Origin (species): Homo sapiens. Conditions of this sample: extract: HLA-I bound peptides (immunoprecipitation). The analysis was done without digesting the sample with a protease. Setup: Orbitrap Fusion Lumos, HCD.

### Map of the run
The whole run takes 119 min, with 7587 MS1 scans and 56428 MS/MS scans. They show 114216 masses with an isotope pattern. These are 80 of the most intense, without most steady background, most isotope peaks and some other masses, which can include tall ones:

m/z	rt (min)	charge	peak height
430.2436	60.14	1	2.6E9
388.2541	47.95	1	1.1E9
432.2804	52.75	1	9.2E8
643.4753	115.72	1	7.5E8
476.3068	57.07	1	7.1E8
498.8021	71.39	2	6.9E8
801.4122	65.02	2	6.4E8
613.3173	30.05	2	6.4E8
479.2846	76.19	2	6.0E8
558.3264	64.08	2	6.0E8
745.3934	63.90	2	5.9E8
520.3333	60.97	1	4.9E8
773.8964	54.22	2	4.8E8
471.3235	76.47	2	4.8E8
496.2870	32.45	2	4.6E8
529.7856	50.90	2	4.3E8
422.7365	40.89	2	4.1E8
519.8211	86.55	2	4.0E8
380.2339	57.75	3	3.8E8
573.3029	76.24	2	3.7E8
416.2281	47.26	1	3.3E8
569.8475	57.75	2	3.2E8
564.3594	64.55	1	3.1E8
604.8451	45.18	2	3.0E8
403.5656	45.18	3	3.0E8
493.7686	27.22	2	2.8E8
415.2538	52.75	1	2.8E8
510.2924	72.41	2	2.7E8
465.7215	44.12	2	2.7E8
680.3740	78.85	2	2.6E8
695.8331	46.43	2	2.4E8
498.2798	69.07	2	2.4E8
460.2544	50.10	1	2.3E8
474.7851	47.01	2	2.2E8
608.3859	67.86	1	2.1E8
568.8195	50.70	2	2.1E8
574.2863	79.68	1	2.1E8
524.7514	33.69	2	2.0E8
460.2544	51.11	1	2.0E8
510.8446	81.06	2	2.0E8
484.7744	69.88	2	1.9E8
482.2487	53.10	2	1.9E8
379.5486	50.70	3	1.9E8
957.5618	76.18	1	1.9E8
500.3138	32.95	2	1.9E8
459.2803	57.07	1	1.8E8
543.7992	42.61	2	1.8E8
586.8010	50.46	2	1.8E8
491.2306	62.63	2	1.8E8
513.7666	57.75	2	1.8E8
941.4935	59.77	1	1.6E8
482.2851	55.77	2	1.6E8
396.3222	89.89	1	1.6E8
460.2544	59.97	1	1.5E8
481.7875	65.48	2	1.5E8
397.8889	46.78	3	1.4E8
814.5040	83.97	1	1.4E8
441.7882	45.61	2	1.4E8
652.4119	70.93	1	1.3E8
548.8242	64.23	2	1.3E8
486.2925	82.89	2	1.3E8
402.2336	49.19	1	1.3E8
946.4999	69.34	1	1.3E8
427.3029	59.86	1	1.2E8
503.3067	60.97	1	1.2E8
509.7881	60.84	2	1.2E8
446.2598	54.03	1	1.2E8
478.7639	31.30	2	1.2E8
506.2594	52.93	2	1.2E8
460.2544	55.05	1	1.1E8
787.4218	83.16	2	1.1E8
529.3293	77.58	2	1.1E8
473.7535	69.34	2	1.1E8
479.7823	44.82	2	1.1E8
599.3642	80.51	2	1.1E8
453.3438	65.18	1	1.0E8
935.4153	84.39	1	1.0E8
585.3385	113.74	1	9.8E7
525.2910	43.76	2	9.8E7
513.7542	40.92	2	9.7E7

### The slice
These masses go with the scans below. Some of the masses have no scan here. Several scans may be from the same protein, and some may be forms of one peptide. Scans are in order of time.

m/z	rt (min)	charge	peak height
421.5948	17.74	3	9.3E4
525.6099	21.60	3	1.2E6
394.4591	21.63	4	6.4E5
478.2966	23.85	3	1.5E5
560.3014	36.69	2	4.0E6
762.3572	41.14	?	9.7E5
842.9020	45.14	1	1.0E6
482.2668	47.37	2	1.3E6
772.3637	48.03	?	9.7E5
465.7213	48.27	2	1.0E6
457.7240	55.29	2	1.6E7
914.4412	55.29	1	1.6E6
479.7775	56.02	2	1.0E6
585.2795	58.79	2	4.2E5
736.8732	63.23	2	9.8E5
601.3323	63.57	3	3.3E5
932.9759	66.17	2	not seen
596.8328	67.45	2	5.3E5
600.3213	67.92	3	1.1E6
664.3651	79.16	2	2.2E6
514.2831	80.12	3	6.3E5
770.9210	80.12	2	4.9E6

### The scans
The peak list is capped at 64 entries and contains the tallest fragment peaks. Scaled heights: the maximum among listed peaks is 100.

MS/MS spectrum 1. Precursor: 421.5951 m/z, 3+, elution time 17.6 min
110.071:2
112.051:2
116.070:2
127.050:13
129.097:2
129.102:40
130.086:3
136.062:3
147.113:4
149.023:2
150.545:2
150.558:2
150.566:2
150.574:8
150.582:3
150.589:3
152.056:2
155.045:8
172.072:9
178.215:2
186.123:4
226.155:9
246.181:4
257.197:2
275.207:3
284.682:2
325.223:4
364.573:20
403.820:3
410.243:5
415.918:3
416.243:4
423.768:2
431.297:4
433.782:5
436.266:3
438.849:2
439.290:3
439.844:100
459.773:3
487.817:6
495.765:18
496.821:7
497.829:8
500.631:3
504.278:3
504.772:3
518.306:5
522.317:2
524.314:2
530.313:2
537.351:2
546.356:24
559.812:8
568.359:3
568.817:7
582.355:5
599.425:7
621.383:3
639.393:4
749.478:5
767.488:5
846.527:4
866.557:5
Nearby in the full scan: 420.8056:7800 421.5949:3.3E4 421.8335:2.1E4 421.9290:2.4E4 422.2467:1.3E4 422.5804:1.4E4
Proposed peptides:
- GNPKVKAHGKKV, 0.99
Source protein: Hemoglobin subunit beta (HBB, P68871) (or a close relative)
What each peak is: {"y2 +KV": 246.181, "y4 +GK": 431.297, "y5 +H": 568.359, "y5++": 284.682, "y6 +A": 639.393, "y7 +K": 767.488, "y8 +V": 866.557, "y8++": 433.782, "y9++ +K": 497.829, "y10++ +P": 546.356, "y10+++": 364.573, "b2 +GN": 172.072, "b2-NH3": 155.045, "precursor-NH3+++": 415.918, "imm(H)": 110.071}

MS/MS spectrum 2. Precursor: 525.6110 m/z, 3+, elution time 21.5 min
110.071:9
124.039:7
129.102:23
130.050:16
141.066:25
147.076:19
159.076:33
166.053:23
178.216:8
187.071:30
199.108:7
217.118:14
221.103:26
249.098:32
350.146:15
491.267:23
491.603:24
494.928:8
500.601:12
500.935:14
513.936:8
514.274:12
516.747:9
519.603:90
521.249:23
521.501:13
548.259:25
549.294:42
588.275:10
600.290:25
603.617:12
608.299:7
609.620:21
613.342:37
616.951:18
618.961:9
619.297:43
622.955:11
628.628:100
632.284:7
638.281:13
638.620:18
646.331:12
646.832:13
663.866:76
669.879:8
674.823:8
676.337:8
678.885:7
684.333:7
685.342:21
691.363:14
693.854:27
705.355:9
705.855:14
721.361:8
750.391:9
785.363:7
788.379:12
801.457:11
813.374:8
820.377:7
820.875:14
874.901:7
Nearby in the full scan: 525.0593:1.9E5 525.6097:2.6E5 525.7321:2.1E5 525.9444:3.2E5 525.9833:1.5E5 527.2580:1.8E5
Proposed peptides:
- (pyro)-QHTKANRQREPGLG, 0.90
Source protein: Medium-chain specific acyl-CoA dehydrogenase, mitochondrial (ACADM, P11310)
What each peak is: {"y10++": 549.294, "y11++ +K": 613.342, "y12++ +T": 663.866, "b2 +(pyro)-QH": 249.098, "b3 +T": 350.146, "b12++": 693.854, "b13++ +L": 750.391, "b10-NH3++": 608.299, "b12-NH3++": 685.342, "a2": 221.103, "precursor-H2O+++": 519.603, "imm(H)": 110.071}

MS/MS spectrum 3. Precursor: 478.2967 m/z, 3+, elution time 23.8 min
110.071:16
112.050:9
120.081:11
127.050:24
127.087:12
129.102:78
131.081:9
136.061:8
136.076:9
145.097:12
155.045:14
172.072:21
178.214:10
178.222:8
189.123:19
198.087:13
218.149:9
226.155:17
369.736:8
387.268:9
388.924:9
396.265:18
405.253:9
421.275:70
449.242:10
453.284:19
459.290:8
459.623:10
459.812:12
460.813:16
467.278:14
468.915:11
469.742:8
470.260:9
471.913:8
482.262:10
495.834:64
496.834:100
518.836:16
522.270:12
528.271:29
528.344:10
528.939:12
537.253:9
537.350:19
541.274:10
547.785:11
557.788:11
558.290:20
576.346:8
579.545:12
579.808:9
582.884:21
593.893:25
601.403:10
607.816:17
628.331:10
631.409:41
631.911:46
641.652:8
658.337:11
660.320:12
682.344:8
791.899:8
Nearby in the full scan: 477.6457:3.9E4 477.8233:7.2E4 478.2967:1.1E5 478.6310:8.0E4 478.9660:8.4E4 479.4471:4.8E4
Compared with scan 1, the neutral mass is about 170.10 Da heavier. Recurring here: that scan's b2. Moved by the same mass, divided by the ion's charge: scan 1's y4 to 601.403 (y6 here), y5++ to 369.736 (y7++ here), y8++ to 518.836 (y10++ here), y9++ to 582.884 (y11++ here), y10++ to 631.409 (y12++ here).
Proposed peptides:
- GNPKVKAHGKKVLG, 0.99
Source protein: Hemoglobin subunit beta (HBB, P68871) (or a close relative)
What each peak is: {"y2 +LG": 189.123, "y6": 601.403, "y7++ +H": 369.736, "y8++ +A": 405.253, "y10++ +VK": 518.836, "y11++ +K": 582.884, "y11+++": 388.924, "y12++ +P": 631.409, "y12+++": 421.275, "y13+++ +N": 459.290, "b2 +GN": 172.072, "b2-NH3": 155.045, "imm(H)": 110.071, "y13+++ iso1": 459.623, "y12++ iso1": 631.911}

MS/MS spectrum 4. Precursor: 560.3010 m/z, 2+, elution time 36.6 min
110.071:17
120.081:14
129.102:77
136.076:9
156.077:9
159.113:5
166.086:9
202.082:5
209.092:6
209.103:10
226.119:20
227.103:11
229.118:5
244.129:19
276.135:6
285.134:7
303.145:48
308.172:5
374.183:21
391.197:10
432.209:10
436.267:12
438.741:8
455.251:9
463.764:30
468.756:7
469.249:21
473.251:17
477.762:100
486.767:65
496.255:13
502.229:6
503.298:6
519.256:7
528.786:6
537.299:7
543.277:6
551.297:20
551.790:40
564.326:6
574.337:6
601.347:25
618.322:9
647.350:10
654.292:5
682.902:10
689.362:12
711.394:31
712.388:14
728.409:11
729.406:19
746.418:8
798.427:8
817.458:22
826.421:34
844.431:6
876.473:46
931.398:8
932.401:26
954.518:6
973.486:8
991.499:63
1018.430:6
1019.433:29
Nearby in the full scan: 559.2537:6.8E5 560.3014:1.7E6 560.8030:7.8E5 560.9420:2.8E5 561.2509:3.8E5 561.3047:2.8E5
Proposed peptides:
- KDFQKVAHF, 0.99
Source protein: Serine hydroxymethyltransferase, cytosolic (SHMT1, P34896)
What each peak is: {"y1 +F": 166.086, "y2 +H": 303.145, "y3 +A": 374.183, "y4 +V": 473.251, "y5 +K": 601.347, "y6 +Q": 729.406, "y7 +F": 876.473, "y7++": 438.741, "y8 +D": 991.499, "y8++": 496.255, "b2 +KD": 244.129, "b3 +F": 391.197, "b4 +Q": 519.256, "b5 +K": 647.350, "b6 +V": 746.418, "b7 +A": 817.458, "b8 +H": 954.518, "b8++": 477.762, "y2-H2O": 285.134, "y8-H2O": 973.486, "b2-H2O": 226.119, "b2-NH3": 227.103, "b4-NH3": 502.229, "b6-H2O": 728.409, "b8-H2O++": 468.756, "b8-NH3++": 469.249, "precursor-H2O++": 551.297, "precursor-NH3++": 551.790, "int. AH": 209.103, "int. FQ": 276.135, "int. VAH": 308.172, "int. KVAH": 436.267, "int. FQKV": 503.298, "imm(H)": 110.071, "imm(F)": 120.081}

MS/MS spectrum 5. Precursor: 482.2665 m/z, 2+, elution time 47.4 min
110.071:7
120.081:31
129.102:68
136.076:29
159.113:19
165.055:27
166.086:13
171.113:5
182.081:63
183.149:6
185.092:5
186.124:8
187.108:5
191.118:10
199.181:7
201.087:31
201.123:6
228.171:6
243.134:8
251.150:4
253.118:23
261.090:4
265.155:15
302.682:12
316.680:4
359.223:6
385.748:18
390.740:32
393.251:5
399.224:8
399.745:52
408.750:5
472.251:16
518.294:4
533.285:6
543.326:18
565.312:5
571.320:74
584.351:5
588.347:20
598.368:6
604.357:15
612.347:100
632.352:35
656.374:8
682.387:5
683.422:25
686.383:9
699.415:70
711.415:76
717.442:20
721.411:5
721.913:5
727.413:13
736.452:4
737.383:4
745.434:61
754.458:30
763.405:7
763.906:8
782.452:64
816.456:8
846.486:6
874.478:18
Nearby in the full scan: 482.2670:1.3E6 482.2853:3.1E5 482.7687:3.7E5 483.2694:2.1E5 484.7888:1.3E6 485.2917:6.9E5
Proposed peptides:
- FASRAVLEA, 0.99
Source protein: Serine hydroxymethyltransferase, cytosolic (SHMT1, P34896)
What each peak is: {"y8": 816.456, "b5": 533.285, "b6 +V": 632.352, "b6++": 316.680, "b7 +L": 745.434, "b8 +E": 874.478, "y2-H2O": 201.087, "a2": 191.118, "a6": 604.357, "a7": 717.442, "a8": 846.486, "imm(F)": 120.081}

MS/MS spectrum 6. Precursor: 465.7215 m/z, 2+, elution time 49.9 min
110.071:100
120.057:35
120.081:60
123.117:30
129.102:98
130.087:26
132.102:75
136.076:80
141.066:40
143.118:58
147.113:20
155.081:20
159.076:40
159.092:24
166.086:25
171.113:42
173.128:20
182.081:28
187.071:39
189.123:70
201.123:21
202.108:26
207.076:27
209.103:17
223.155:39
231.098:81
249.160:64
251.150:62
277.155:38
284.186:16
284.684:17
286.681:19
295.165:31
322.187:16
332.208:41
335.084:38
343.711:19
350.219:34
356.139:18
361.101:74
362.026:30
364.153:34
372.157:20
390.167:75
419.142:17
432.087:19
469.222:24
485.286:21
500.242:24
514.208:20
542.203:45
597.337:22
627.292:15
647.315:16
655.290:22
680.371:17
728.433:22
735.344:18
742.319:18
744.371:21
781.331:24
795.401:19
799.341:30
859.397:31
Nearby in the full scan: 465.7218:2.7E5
Proposed peptides:
- ADM(ox)AHISGL, 0.99
Source protein: Serine hydroxymethyltransferase, cytosolic (SHMT1, P34896) (or a close relative)
What each peak is: {"y1 +L": 132.102, "y2 +G": 189.123, "y6": 597.337, "y7 +M(ox)": 744.371, "y8 +D": 859.397, "b2 +AD": 187.071, "b5 +M(ox)AH": 542.203, "b6 +I": 655.290, "b7 +S": 742.319, "b8 +G": 799.341, "y2-H2O": 171.113, "y7-CH4SO": 680.371, "y8-CH4SO": 795.401, "b8-CH4SO": 735.344, "b8-H2O": 781.331, "a2": 159.076, "a5": 514.208, "a6": 627.292, "int. AHI": 322.187, "int. M(ox)AH": 356.139, "int. M(ox)AHI": 469.222, "imm(H)": 110.071}

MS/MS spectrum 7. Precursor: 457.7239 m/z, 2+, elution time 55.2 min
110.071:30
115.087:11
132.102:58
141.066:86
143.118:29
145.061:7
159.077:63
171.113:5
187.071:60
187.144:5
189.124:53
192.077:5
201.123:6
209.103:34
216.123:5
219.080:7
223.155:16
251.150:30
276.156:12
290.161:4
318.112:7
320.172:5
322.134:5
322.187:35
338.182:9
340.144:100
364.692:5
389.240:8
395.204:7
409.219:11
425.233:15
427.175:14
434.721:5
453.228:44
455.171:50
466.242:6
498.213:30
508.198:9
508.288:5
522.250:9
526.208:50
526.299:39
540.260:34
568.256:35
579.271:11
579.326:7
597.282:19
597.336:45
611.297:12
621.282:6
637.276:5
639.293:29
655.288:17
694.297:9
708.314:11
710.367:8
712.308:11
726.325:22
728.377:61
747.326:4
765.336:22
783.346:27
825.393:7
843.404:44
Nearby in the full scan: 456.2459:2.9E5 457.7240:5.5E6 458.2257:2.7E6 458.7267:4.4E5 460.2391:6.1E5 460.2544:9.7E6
Relative to scan 6, this peptide measures about 16.00 Da lighter. Shared peaks include that scan's b2, y1, y2 and y6. Moved by the same mass: that scan's b5 to 526.208, b6 to 639.293, b7 to 726.325, b8 to 783.346, y7 to 728.377.
Proposed peptides:
- ADMAHISGL, 0.99
Source protein: Serine hydroxymethyltransferase, cytosolic (SHMT1, P34896) (or a close relative)
What each peak is: {"y1 +L": 132.102, "y2 +G": 189.124, "y3 +S": 276.156, "y4 +I": 389.240, "y5 +H": 526.299, "y6 +A": 597.336, "y7 +M": 728.377, "y7++": 364.692, "y8 +D": 843.404, "b2 +AD": 187.071, "b3 +M": 318.112, "b5 +AH": 526.208, "b6 +I": 639.293, "b7 +S": 726.325, "b8 +G": 783.346, "y2-H2O": 171.113, "y5-H2O": 508.288, "y6-H2O": 579.326, "y7-H2O": 710.367, "y8-H2O": 825.393, "b5-H2O": 508.198, "b6-H2O": 621.282, "b7-H2O": 708.314, "b8-H2O": 765.336, "a2": 159.077, "a5": 498.213, "a6": 611.297, "int. SG": 145.061, "int. IS": 201.123, "int. AH": 209.103, "int. HI-CO": 223.155, "int. HI": 251.150, "int. HIS-H2O": 320.172, "int. AHI": 322.187, "int. HIS": 338.182, "int. MAH": 340.144, "int. HISG": 395.204, "int. AHIS": 409.219, "int. MAHI": 453.228, "int. DMAH": 455.171, "imm(H)": 110.071}

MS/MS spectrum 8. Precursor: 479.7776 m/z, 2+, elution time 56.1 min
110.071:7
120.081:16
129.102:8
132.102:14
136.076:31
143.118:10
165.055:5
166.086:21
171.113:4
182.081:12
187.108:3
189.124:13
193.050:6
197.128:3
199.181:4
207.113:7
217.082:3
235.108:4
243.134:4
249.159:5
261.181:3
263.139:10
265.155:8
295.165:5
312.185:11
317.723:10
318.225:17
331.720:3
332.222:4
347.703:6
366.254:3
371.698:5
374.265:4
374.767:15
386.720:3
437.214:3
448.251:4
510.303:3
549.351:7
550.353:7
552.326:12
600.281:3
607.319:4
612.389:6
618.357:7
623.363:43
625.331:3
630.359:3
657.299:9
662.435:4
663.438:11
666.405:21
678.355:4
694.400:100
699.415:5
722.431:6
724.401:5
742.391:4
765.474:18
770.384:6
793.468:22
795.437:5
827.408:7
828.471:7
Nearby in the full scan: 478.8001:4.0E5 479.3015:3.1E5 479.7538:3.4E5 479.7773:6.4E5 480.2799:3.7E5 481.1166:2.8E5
Proposed peptides:
- RQAPVAAVF, 0.98
Source protein: Probable C-mannosyltransferase DPY19L4 (DPY19L4, Q7Z388)
What each peak is: {"y1 +F": 166.086, "y2 +V": 265.155, "b5": 552.326, "b6 +A": 623.363, "b6++": 312.185, "b7 +A": 694.400, "b7++": 347.703, "b8 +V": 793.468, "a7": 666.405, "a8": 765.474, "imm(F)": 120.081}

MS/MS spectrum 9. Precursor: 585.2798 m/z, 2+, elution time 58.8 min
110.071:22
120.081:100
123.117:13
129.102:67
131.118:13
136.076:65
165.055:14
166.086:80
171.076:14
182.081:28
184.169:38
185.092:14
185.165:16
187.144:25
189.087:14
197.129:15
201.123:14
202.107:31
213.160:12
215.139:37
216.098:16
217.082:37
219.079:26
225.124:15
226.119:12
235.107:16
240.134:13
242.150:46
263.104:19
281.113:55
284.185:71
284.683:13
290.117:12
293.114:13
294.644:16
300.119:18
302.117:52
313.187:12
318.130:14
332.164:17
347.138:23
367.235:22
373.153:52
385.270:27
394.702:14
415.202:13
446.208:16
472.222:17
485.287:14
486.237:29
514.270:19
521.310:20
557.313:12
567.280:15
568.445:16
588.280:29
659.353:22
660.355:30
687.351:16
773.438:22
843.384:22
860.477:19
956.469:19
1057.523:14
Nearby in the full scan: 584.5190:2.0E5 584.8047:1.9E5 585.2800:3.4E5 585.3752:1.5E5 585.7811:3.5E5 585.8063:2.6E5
Proposed peptides:
- IQAQM(ox)VTTDF, 0.99
Source protein: Proteasome subunit beta type-3 (PSMB3, P49720)
What each peak is: {"y1 +F": 166.086, "y2 +D": 281.113, "b2 +IQ": 242.150, "b3 +A": 313.187, "b5 +QM(ox)": 588.280, "b6 +V": 687.351, "y2-H2O": 263.104, "b2-NH3": 225.124, "a6": 659.353, "int. TTD-H2O": 300.119, "int. TTD": 318.130, "int. AQM(ox)": 347.138, "int. AQM(ox)V": 446.208, "imm(F)": 120.081}
Probable second peptide in the scan: ITIFEKQEY/2 at m/z 585.81, with y1 182.081, b2 215.139, y4 567.280, y6 843.384, y7 956.469, y8 1057.523

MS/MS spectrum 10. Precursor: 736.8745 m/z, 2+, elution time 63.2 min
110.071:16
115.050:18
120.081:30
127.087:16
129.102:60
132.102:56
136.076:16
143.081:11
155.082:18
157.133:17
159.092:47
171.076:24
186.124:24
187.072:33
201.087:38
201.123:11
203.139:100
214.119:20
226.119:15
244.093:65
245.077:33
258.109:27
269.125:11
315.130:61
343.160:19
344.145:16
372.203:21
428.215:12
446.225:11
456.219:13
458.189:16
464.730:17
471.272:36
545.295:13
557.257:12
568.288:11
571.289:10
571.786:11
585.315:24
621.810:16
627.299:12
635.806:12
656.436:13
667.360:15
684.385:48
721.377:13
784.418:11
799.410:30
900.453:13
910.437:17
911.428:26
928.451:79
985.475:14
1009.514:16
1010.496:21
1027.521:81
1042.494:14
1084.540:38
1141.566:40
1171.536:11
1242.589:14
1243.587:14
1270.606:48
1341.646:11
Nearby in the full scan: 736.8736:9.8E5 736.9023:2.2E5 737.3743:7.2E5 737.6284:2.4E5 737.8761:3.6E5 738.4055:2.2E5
Proposed peptides:
- WGKVNVDEVGGEAL, 0.99
Source protein: Hemoglobin subunit beta (HBB, P68871) (or a close relative)
What each peak is: {"y1 +L": 132.102, "y2 +A": 203.139, "y5 +GGE": 446.225, "y6 +V": 545.295, "b3 +WGK": 372.203, "b4 +V": 471.272, "b5 +N": 585.315, "b6 +V": 684.385, "b7 +D": 799.410, "b8 +E": 928.451, "b8++": 464.730, "b9 +V": 1027.521, "b10 +G": 1084.540, "b11 +G": 1141.566, "b11++": 571.289, "b12 +E": 1270.606, "b12++": 635.806, "b13 +A": 1341.646, "y5-H2O": 428.215, "b5-NH3": 568.288, "b6-NH3": 667.360, "b8-H2O": 910.437, "b8-NH3": 911.428, "b8-NH3++": 456.219, "b9-H2O": 1009.514, "b9-NH3": 1010.496, "b12-NH3++": 627.299, "a8": 900.453, "int. GG": 115.050, "int. GK": 186.124, "int. GE": 187.072, "int. EA": 201.087, "int. VN": 214.119, "int. GGE": 244.093, "int. DE": 245.077, "int. GEA": 258.109, "int. GGEA": 315.130, "int. EVGG": 343.160, "int. VDE": 344.145, "int. NVDE": 458.189, "imm(W)": 159.092, "b11++ iso1": 571.786}

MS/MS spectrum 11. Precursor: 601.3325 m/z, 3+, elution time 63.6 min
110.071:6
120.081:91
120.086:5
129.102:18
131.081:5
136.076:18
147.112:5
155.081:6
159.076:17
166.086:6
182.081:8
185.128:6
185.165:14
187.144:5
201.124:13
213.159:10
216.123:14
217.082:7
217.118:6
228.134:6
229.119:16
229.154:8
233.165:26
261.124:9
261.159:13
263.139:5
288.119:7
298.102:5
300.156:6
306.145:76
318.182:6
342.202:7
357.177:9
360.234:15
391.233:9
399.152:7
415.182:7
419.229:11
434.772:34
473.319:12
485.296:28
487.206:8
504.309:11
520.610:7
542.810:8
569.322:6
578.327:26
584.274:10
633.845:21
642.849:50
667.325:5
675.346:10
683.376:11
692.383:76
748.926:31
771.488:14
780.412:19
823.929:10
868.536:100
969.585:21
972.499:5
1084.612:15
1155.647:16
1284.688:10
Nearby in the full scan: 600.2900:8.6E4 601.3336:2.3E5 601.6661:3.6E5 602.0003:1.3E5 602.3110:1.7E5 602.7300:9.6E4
Proposed peptides:
- TGFIVEADTPGIQIGRK, 0.99
Source protein: Medium-chain specific acyl-CoA dehydrogenase, mitochondrial (ACADM, P11310)
What each peak is: {"y1 +K": 147.112, "y3 +GR": 360.234, "y4 +I": 473.319, "y7 +GIQ": 771.488, "y8 +P": 868.536, "y8++": 434.772, "y9 +T": 969.585, "y9++": 485.296, "y10 +D": 1084.612, "y10++": 542.810, "y11 +A": 1155.647, "y11++": 578.327, "y12 +E": 1284.688, "y12++": 642.849, "y13++ +V": 692.383, "y14++ +I": 748.926, "b2 +TG": 159.076, "b3 +F": 306.145, "b4 +I": 419.229, "y1-H2O": 129.102, "y11-H2O++": 569.322, "y12-H2O++": 633.845, "y13-H2O++": 683.376, "a2": 131.081, "a4": 391.233, "int. PG": 155.081, "int. IV-CO": 185.165, "int. VE-CO": 201.124, "int. IV": 213.159, "int. DT": 217.082, "int. VE": 229.119, "int. FI-CO": 233.165, "int. FI": 261.159, "int. ADT": 288.119, "int. VEA": 300.156, "int. GFI": 318.182, "int. IVE": 342.202, "int. VEAD": 415.182, "imm(F)": 120.081}

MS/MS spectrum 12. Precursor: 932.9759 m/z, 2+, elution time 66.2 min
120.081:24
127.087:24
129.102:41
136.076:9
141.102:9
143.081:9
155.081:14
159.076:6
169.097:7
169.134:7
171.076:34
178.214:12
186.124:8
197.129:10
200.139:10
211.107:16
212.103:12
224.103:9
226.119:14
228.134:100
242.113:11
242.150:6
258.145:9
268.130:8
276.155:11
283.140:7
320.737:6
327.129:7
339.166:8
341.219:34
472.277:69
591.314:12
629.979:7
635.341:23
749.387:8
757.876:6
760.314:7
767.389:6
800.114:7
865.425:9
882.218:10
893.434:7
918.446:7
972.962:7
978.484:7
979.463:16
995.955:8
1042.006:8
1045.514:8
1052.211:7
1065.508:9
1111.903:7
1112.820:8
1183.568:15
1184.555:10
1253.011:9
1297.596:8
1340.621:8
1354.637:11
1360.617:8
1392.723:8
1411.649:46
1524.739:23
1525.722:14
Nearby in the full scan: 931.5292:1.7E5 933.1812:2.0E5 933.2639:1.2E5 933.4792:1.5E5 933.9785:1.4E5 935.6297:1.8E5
Proposed peptides:
- VQILGGNGFNTEYPVEK, 0.99
Source protein: Medium-chain specific acyl-CoA dehydrogenase, mitochondrial (ACADM, P11310)
What each peak is: {"y2 +EK": 276.155, "y4 +PV": 472.277, "y5 +Y": 635.341, "y7 +TE": 865.425, "y8 +N": 979.463, "y10 +GF": 1183.568, "y11 +N": 1297.596, "y12 +G": 1354.637, "y13 +G": 1411.649, "y14 +L": 1524.739, "b2 +VQ": 228.134, "b3 +I": 341.219, "y1-H2O": 129.102, "y2-H2O": 258.145, "b2-NH3": 211.107, "a2": 200.139, "int. PV-CO": 169.134, "int. PV": 197.129, "int. QI": 242.150, "imm(F)": 120.081, "imm(Y)": 136.076}

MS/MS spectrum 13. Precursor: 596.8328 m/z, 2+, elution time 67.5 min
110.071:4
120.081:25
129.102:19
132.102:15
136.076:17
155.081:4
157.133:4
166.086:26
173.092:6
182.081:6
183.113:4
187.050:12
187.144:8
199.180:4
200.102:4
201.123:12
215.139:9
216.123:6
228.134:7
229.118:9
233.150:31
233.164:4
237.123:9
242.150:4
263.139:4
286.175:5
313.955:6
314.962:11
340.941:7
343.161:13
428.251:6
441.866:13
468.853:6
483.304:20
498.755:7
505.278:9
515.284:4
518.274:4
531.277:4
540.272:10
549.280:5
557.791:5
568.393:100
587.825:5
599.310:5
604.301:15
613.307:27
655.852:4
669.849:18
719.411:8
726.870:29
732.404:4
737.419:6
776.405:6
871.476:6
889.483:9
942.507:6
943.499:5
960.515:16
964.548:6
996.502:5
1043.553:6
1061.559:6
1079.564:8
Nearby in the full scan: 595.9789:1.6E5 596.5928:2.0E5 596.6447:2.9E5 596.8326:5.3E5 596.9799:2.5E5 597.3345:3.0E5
Proposed peptides:
- LDNLKGTFATL, 0.99
Source protein: Hemoglobin subunit beta (HBB, P68871) (or a close relative)
What each peak is: {"y1 +L": 132.102, "y2 +T": 233.150, "y7": 737.419, "y9 +NL": 964.548, "y10 +D": 1079.564, "b2 +LD": 229.118, "b3 +N": 343.161, "b8": 889.483, "b9 +A": 960.515, "b10 +T": 1061.559, "y2-H2O": 215.139, "y3-H2O": 286.175, "y7-H2O": 719.411, "b9-H2O": 942.507, "b10-H2O": 1043.553, "a2": 201.123, "precursor-H2O++": 587.825, "imm(F)": 120.081}

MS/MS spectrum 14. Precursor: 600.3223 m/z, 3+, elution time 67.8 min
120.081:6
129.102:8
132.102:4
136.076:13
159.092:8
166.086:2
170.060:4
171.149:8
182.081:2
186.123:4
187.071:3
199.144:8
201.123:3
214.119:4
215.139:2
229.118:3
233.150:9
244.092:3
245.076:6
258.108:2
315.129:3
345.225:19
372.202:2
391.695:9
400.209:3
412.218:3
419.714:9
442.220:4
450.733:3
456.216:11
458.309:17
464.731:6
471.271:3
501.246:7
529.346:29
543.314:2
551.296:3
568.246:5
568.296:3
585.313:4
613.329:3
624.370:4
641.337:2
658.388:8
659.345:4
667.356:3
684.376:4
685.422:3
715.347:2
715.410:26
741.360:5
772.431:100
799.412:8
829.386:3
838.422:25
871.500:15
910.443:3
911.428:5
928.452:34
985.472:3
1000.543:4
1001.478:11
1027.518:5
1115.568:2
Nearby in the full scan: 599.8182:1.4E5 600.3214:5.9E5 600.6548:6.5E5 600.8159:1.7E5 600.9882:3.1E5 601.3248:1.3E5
Compared with scan 10, the neutral mass is about 326.21 Da heavier. Shared peaks include scan 10's b4, b5, b6, b7, b8, b8++, b9 and y1. Moved by the same mass: that scan's y2 to 529.346 (y5 here), y5 to 772.431 (y8 here), y6 to 871.500 (y9 here).
Proposed peptides:
- WGKVNVDEVGGEALGRL, 0.99
Source protein: Hemoglobin subunit beta (HBB, P68871) (or a close relative)
What each peak is: {"y1 +L": 132.102, "y3 +GR": 345.225, "y4 +L": 458.309, "y5 +A": 529.346, "y6 +E": 658.388, "y7 +G": 715.410, "y8 +G": 772.431, "y9 +V": 871.500, "y10 +E": 1000.543, "y11 +D": 1115.568, "b3 +WGK": 372.202, "b4 +V": 471.271, "b5 +N": 585.313, "b6 +V": 684.376, "b7 +D": 799.412, "b7++": 400.209, "b8 +E": 928.452, "b8++": 464.731, "b9 +V": 1027.518, "b6-NH3": 667.356, "b7-NH3++": 391.695, "b8-H2O": 910.443, "b8-NH3": 911.428, "b8-NH3++": 456.216, "int. GK": 186.123, "int. GE": 187.071, "int. EV-CO": 201.123, "int. VN": 214.119, "int. EV": 229.118, "int. GGE": 244.092, "int. DE": 245.076, "int. GEA": 258.108, "int. GGEA": 315.129, "imm(W)": 159.092}

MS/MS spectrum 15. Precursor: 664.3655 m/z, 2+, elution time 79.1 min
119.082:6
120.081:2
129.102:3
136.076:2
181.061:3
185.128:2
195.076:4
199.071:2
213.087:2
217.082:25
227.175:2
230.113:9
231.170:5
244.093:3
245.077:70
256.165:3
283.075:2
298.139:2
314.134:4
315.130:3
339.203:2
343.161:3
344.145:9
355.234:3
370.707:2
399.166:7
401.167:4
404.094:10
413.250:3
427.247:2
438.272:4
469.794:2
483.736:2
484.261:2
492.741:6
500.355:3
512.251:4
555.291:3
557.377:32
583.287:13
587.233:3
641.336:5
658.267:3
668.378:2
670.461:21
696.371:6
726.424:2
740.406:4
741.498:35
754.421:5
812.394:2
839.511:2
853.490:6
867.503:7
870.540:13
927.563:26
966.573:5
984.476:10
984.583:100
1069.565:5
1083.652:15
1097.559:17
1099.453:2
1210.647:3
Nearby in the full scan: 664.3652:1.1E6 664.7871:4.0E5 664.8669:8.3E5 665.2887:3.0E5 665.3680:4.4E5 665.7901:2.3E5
Proposed peptides:
- DEVGGEALGRLLV, 0.99
Source protein: Hemoglobin subunit beta (HBB, P68871) (or a close relative)
What each peak is: {"y2 +LV": 231.170, "y4 +RL": 500.355, "y5 +G": 557.377, "y6 +L": 670.461, "y7 +A": 741.498, "y8 +E": 870.540, "y9 +G": 927.563, "y10 +G": 984.583, "y11 +V": 1083.652, "b2 +DE": 245.077, "b3 +V": 344.145, "b4 +G": 401.167, "b6 +GE": 587.233, "b7 +A": 658.267, "b10 +LGR": 984.476, "b10++": 492.741, "b11 +L": 1097.559, "b12 +L": 1210.647, "y10-H2O": 966.573, "b10-H2O++": 483.736, "a2": 217.082, "a11": 1069.565, "int. AL": 185.128, "int. LL": 227.175, "int. GGE": 244.093, "int. GGEA": 315.130, "int. EVGG": 343.161}

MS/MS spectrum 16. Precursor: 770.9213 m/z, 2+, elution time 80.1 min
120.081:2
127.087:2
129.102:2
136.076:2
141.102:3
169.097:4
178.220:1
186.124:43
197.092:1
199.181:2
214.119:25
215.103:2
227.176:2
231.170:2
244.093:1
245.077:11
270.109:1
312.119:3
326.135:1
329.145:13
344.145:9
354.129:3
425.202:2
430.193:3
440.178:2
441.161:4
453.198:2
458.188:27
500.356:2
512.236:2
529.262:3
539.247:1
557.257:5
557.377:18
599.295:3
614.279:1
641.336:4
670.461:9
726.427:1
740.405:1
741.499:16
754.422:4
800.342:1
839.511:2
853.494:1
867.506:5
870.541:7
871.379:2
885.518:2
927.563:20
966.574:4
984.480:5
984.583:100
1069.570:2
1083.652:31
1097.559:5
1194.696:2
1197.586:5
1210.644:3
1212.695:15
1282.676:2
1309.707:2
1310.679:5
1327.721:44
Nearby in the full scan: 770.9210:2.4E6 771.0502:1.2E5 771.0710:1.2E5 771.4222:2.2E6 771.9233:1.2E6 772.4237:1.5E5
Compared with scan 15, this peptide measures about 213.11 Da heavier. The peaks in common include scan 15's y4, y5, y6, y7, y8, y9, y10 and y11. Shifted by that mass: scan 15's b2 to 458.188 (b4 here), b3 to 557.257 (b5 here), b4 to 614.279 (b6 here), b6 to 800.342 (b8 here), b7 to 871.379 (b9 here).
Proposed peptides:
- NVDEVGGEALGRLLV, 0.99
Source protein: Hemoglobin subunit beta (HBB, P68871) (or a close relative)
What each peak is: {"y2 +LV": 231.170, "y4 +RL": 500.356, "y5 +G": 557.377, "y6 +L": 670.461, "y7 +A": 741.499, "y8 +E": 870.541, "y9 +G": 927.563, "y10 +G": 984.583, "y11 +V": 1083.652, "y12 +E": 1212.695, "y13 +D": 1327.721, "b2 +NV": 214.119, "b3 +D": 329.145, "b4 +E": 458.188, "b5 +V": 557.257, "b6 +G": 614.279, "b8 +GE": 800.342, "b9 +A": 871.379, "b12 +LGR": 1197.586, "b12++": 599.295, "b13 +L": 1310.679, "y10-H2O": 966.574, "y13-H2O": 1309.707, "b2-NH3": 197.092, "b3-NH3": 312.119, "b4-H2O": 440.178, "b4-NH3": 441.161, "b5-H2O": 539.247, "a2": 186.124, "a4": 430.193, "a5": 529.262, "a13": 1282.676, "int. LL-CO": 199.181, "int. VD": 215.103, "int. LL": 227.176, "int. GGE": 244.093, "int. DE": 245.077, "int. VDE-H2O": 326.135, "int. VDE": 344.145}

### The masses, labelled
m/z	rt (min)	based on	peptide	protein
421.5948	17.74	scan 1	GNPKVKAHGKKV	HBB (or a close relative)
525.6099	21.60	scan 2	(pyro)-QHTKANRQREPGLG	ACADM
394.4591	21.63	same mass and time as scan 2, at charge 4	(pyro)-QHTKANRQREPGLG	ACADM
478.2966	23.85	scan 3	GNPKVKAHGKKVLG	HBB (or a close relative)
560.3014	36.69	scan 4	KDFQKVAHF	SHMT1
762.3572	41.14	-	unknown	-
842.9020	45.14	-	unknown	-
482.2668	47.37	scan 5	FASRAVLEA	SHMT1
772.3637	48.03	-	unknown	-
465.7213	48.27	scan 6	ADM(ox)AHISGL	SHMT1 (or a close relative)
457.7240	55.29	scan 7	ADMAHISGL	SHMT1 (or a close relative)
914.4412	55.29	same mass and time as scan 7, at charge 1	ADMAHISGL	SHMT1 (or a close relative)
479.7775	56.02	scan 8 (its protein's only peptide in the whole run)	RQAPVAAVF	DPY19L4 (rests on one peptide)
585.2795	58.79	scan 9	IQAQM(ox)VTTDF	PSMB3
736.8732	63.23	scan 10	WGKVNVDEVGGEAL	HBB (or a close relative)
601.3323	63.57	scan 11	TGFIVEADTPGIQIGRK	ACADM
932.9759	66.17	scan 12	VQILGGNGFNTEYPVEK	ACADM
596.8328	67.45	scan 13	LDNLKGTFATL	HBB (or a close relative)
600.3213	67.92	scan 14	WGKVNVDEVGGEALGRL	HBB (or a close relative)
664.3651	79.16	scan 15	DEVGGEALGRLLV	HBB (or a close relative)
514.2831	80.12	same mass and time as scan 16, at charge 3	NVDEVGGEALGRLLV	HBB (or a close relative)
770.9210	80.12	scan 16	NVDEVGGEALGRLLV	HBB (or a close relative)

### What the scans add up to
- Scans 1, 3, 10, 13, 14, 15 and 16: 7 peptides of Hemoglobin subunit beta (HBB, P68871). These scans cover residues 16-34, 57-70 and 79-89 of its 147 residues. 2 of the peptides could also come from a close relative.
- Scans 2, 11 and 12: 3 peptides of Medium-chain specific acyl-CoA dehydrogenase, mitochondrial (ACADM, P11310). These scans cover residues 23-36, 220-236 and 373-389 of its 421 residues.
- Scans 4, 5, 6 and 7: 3 peptides of Serine hydroxymethyltransferase, cytosolic (SHMT1, P34896). These scans cover residues 56-64, 227-235 and 416-424 of its 483 residues. 1 of the peptides could also come from a close relative.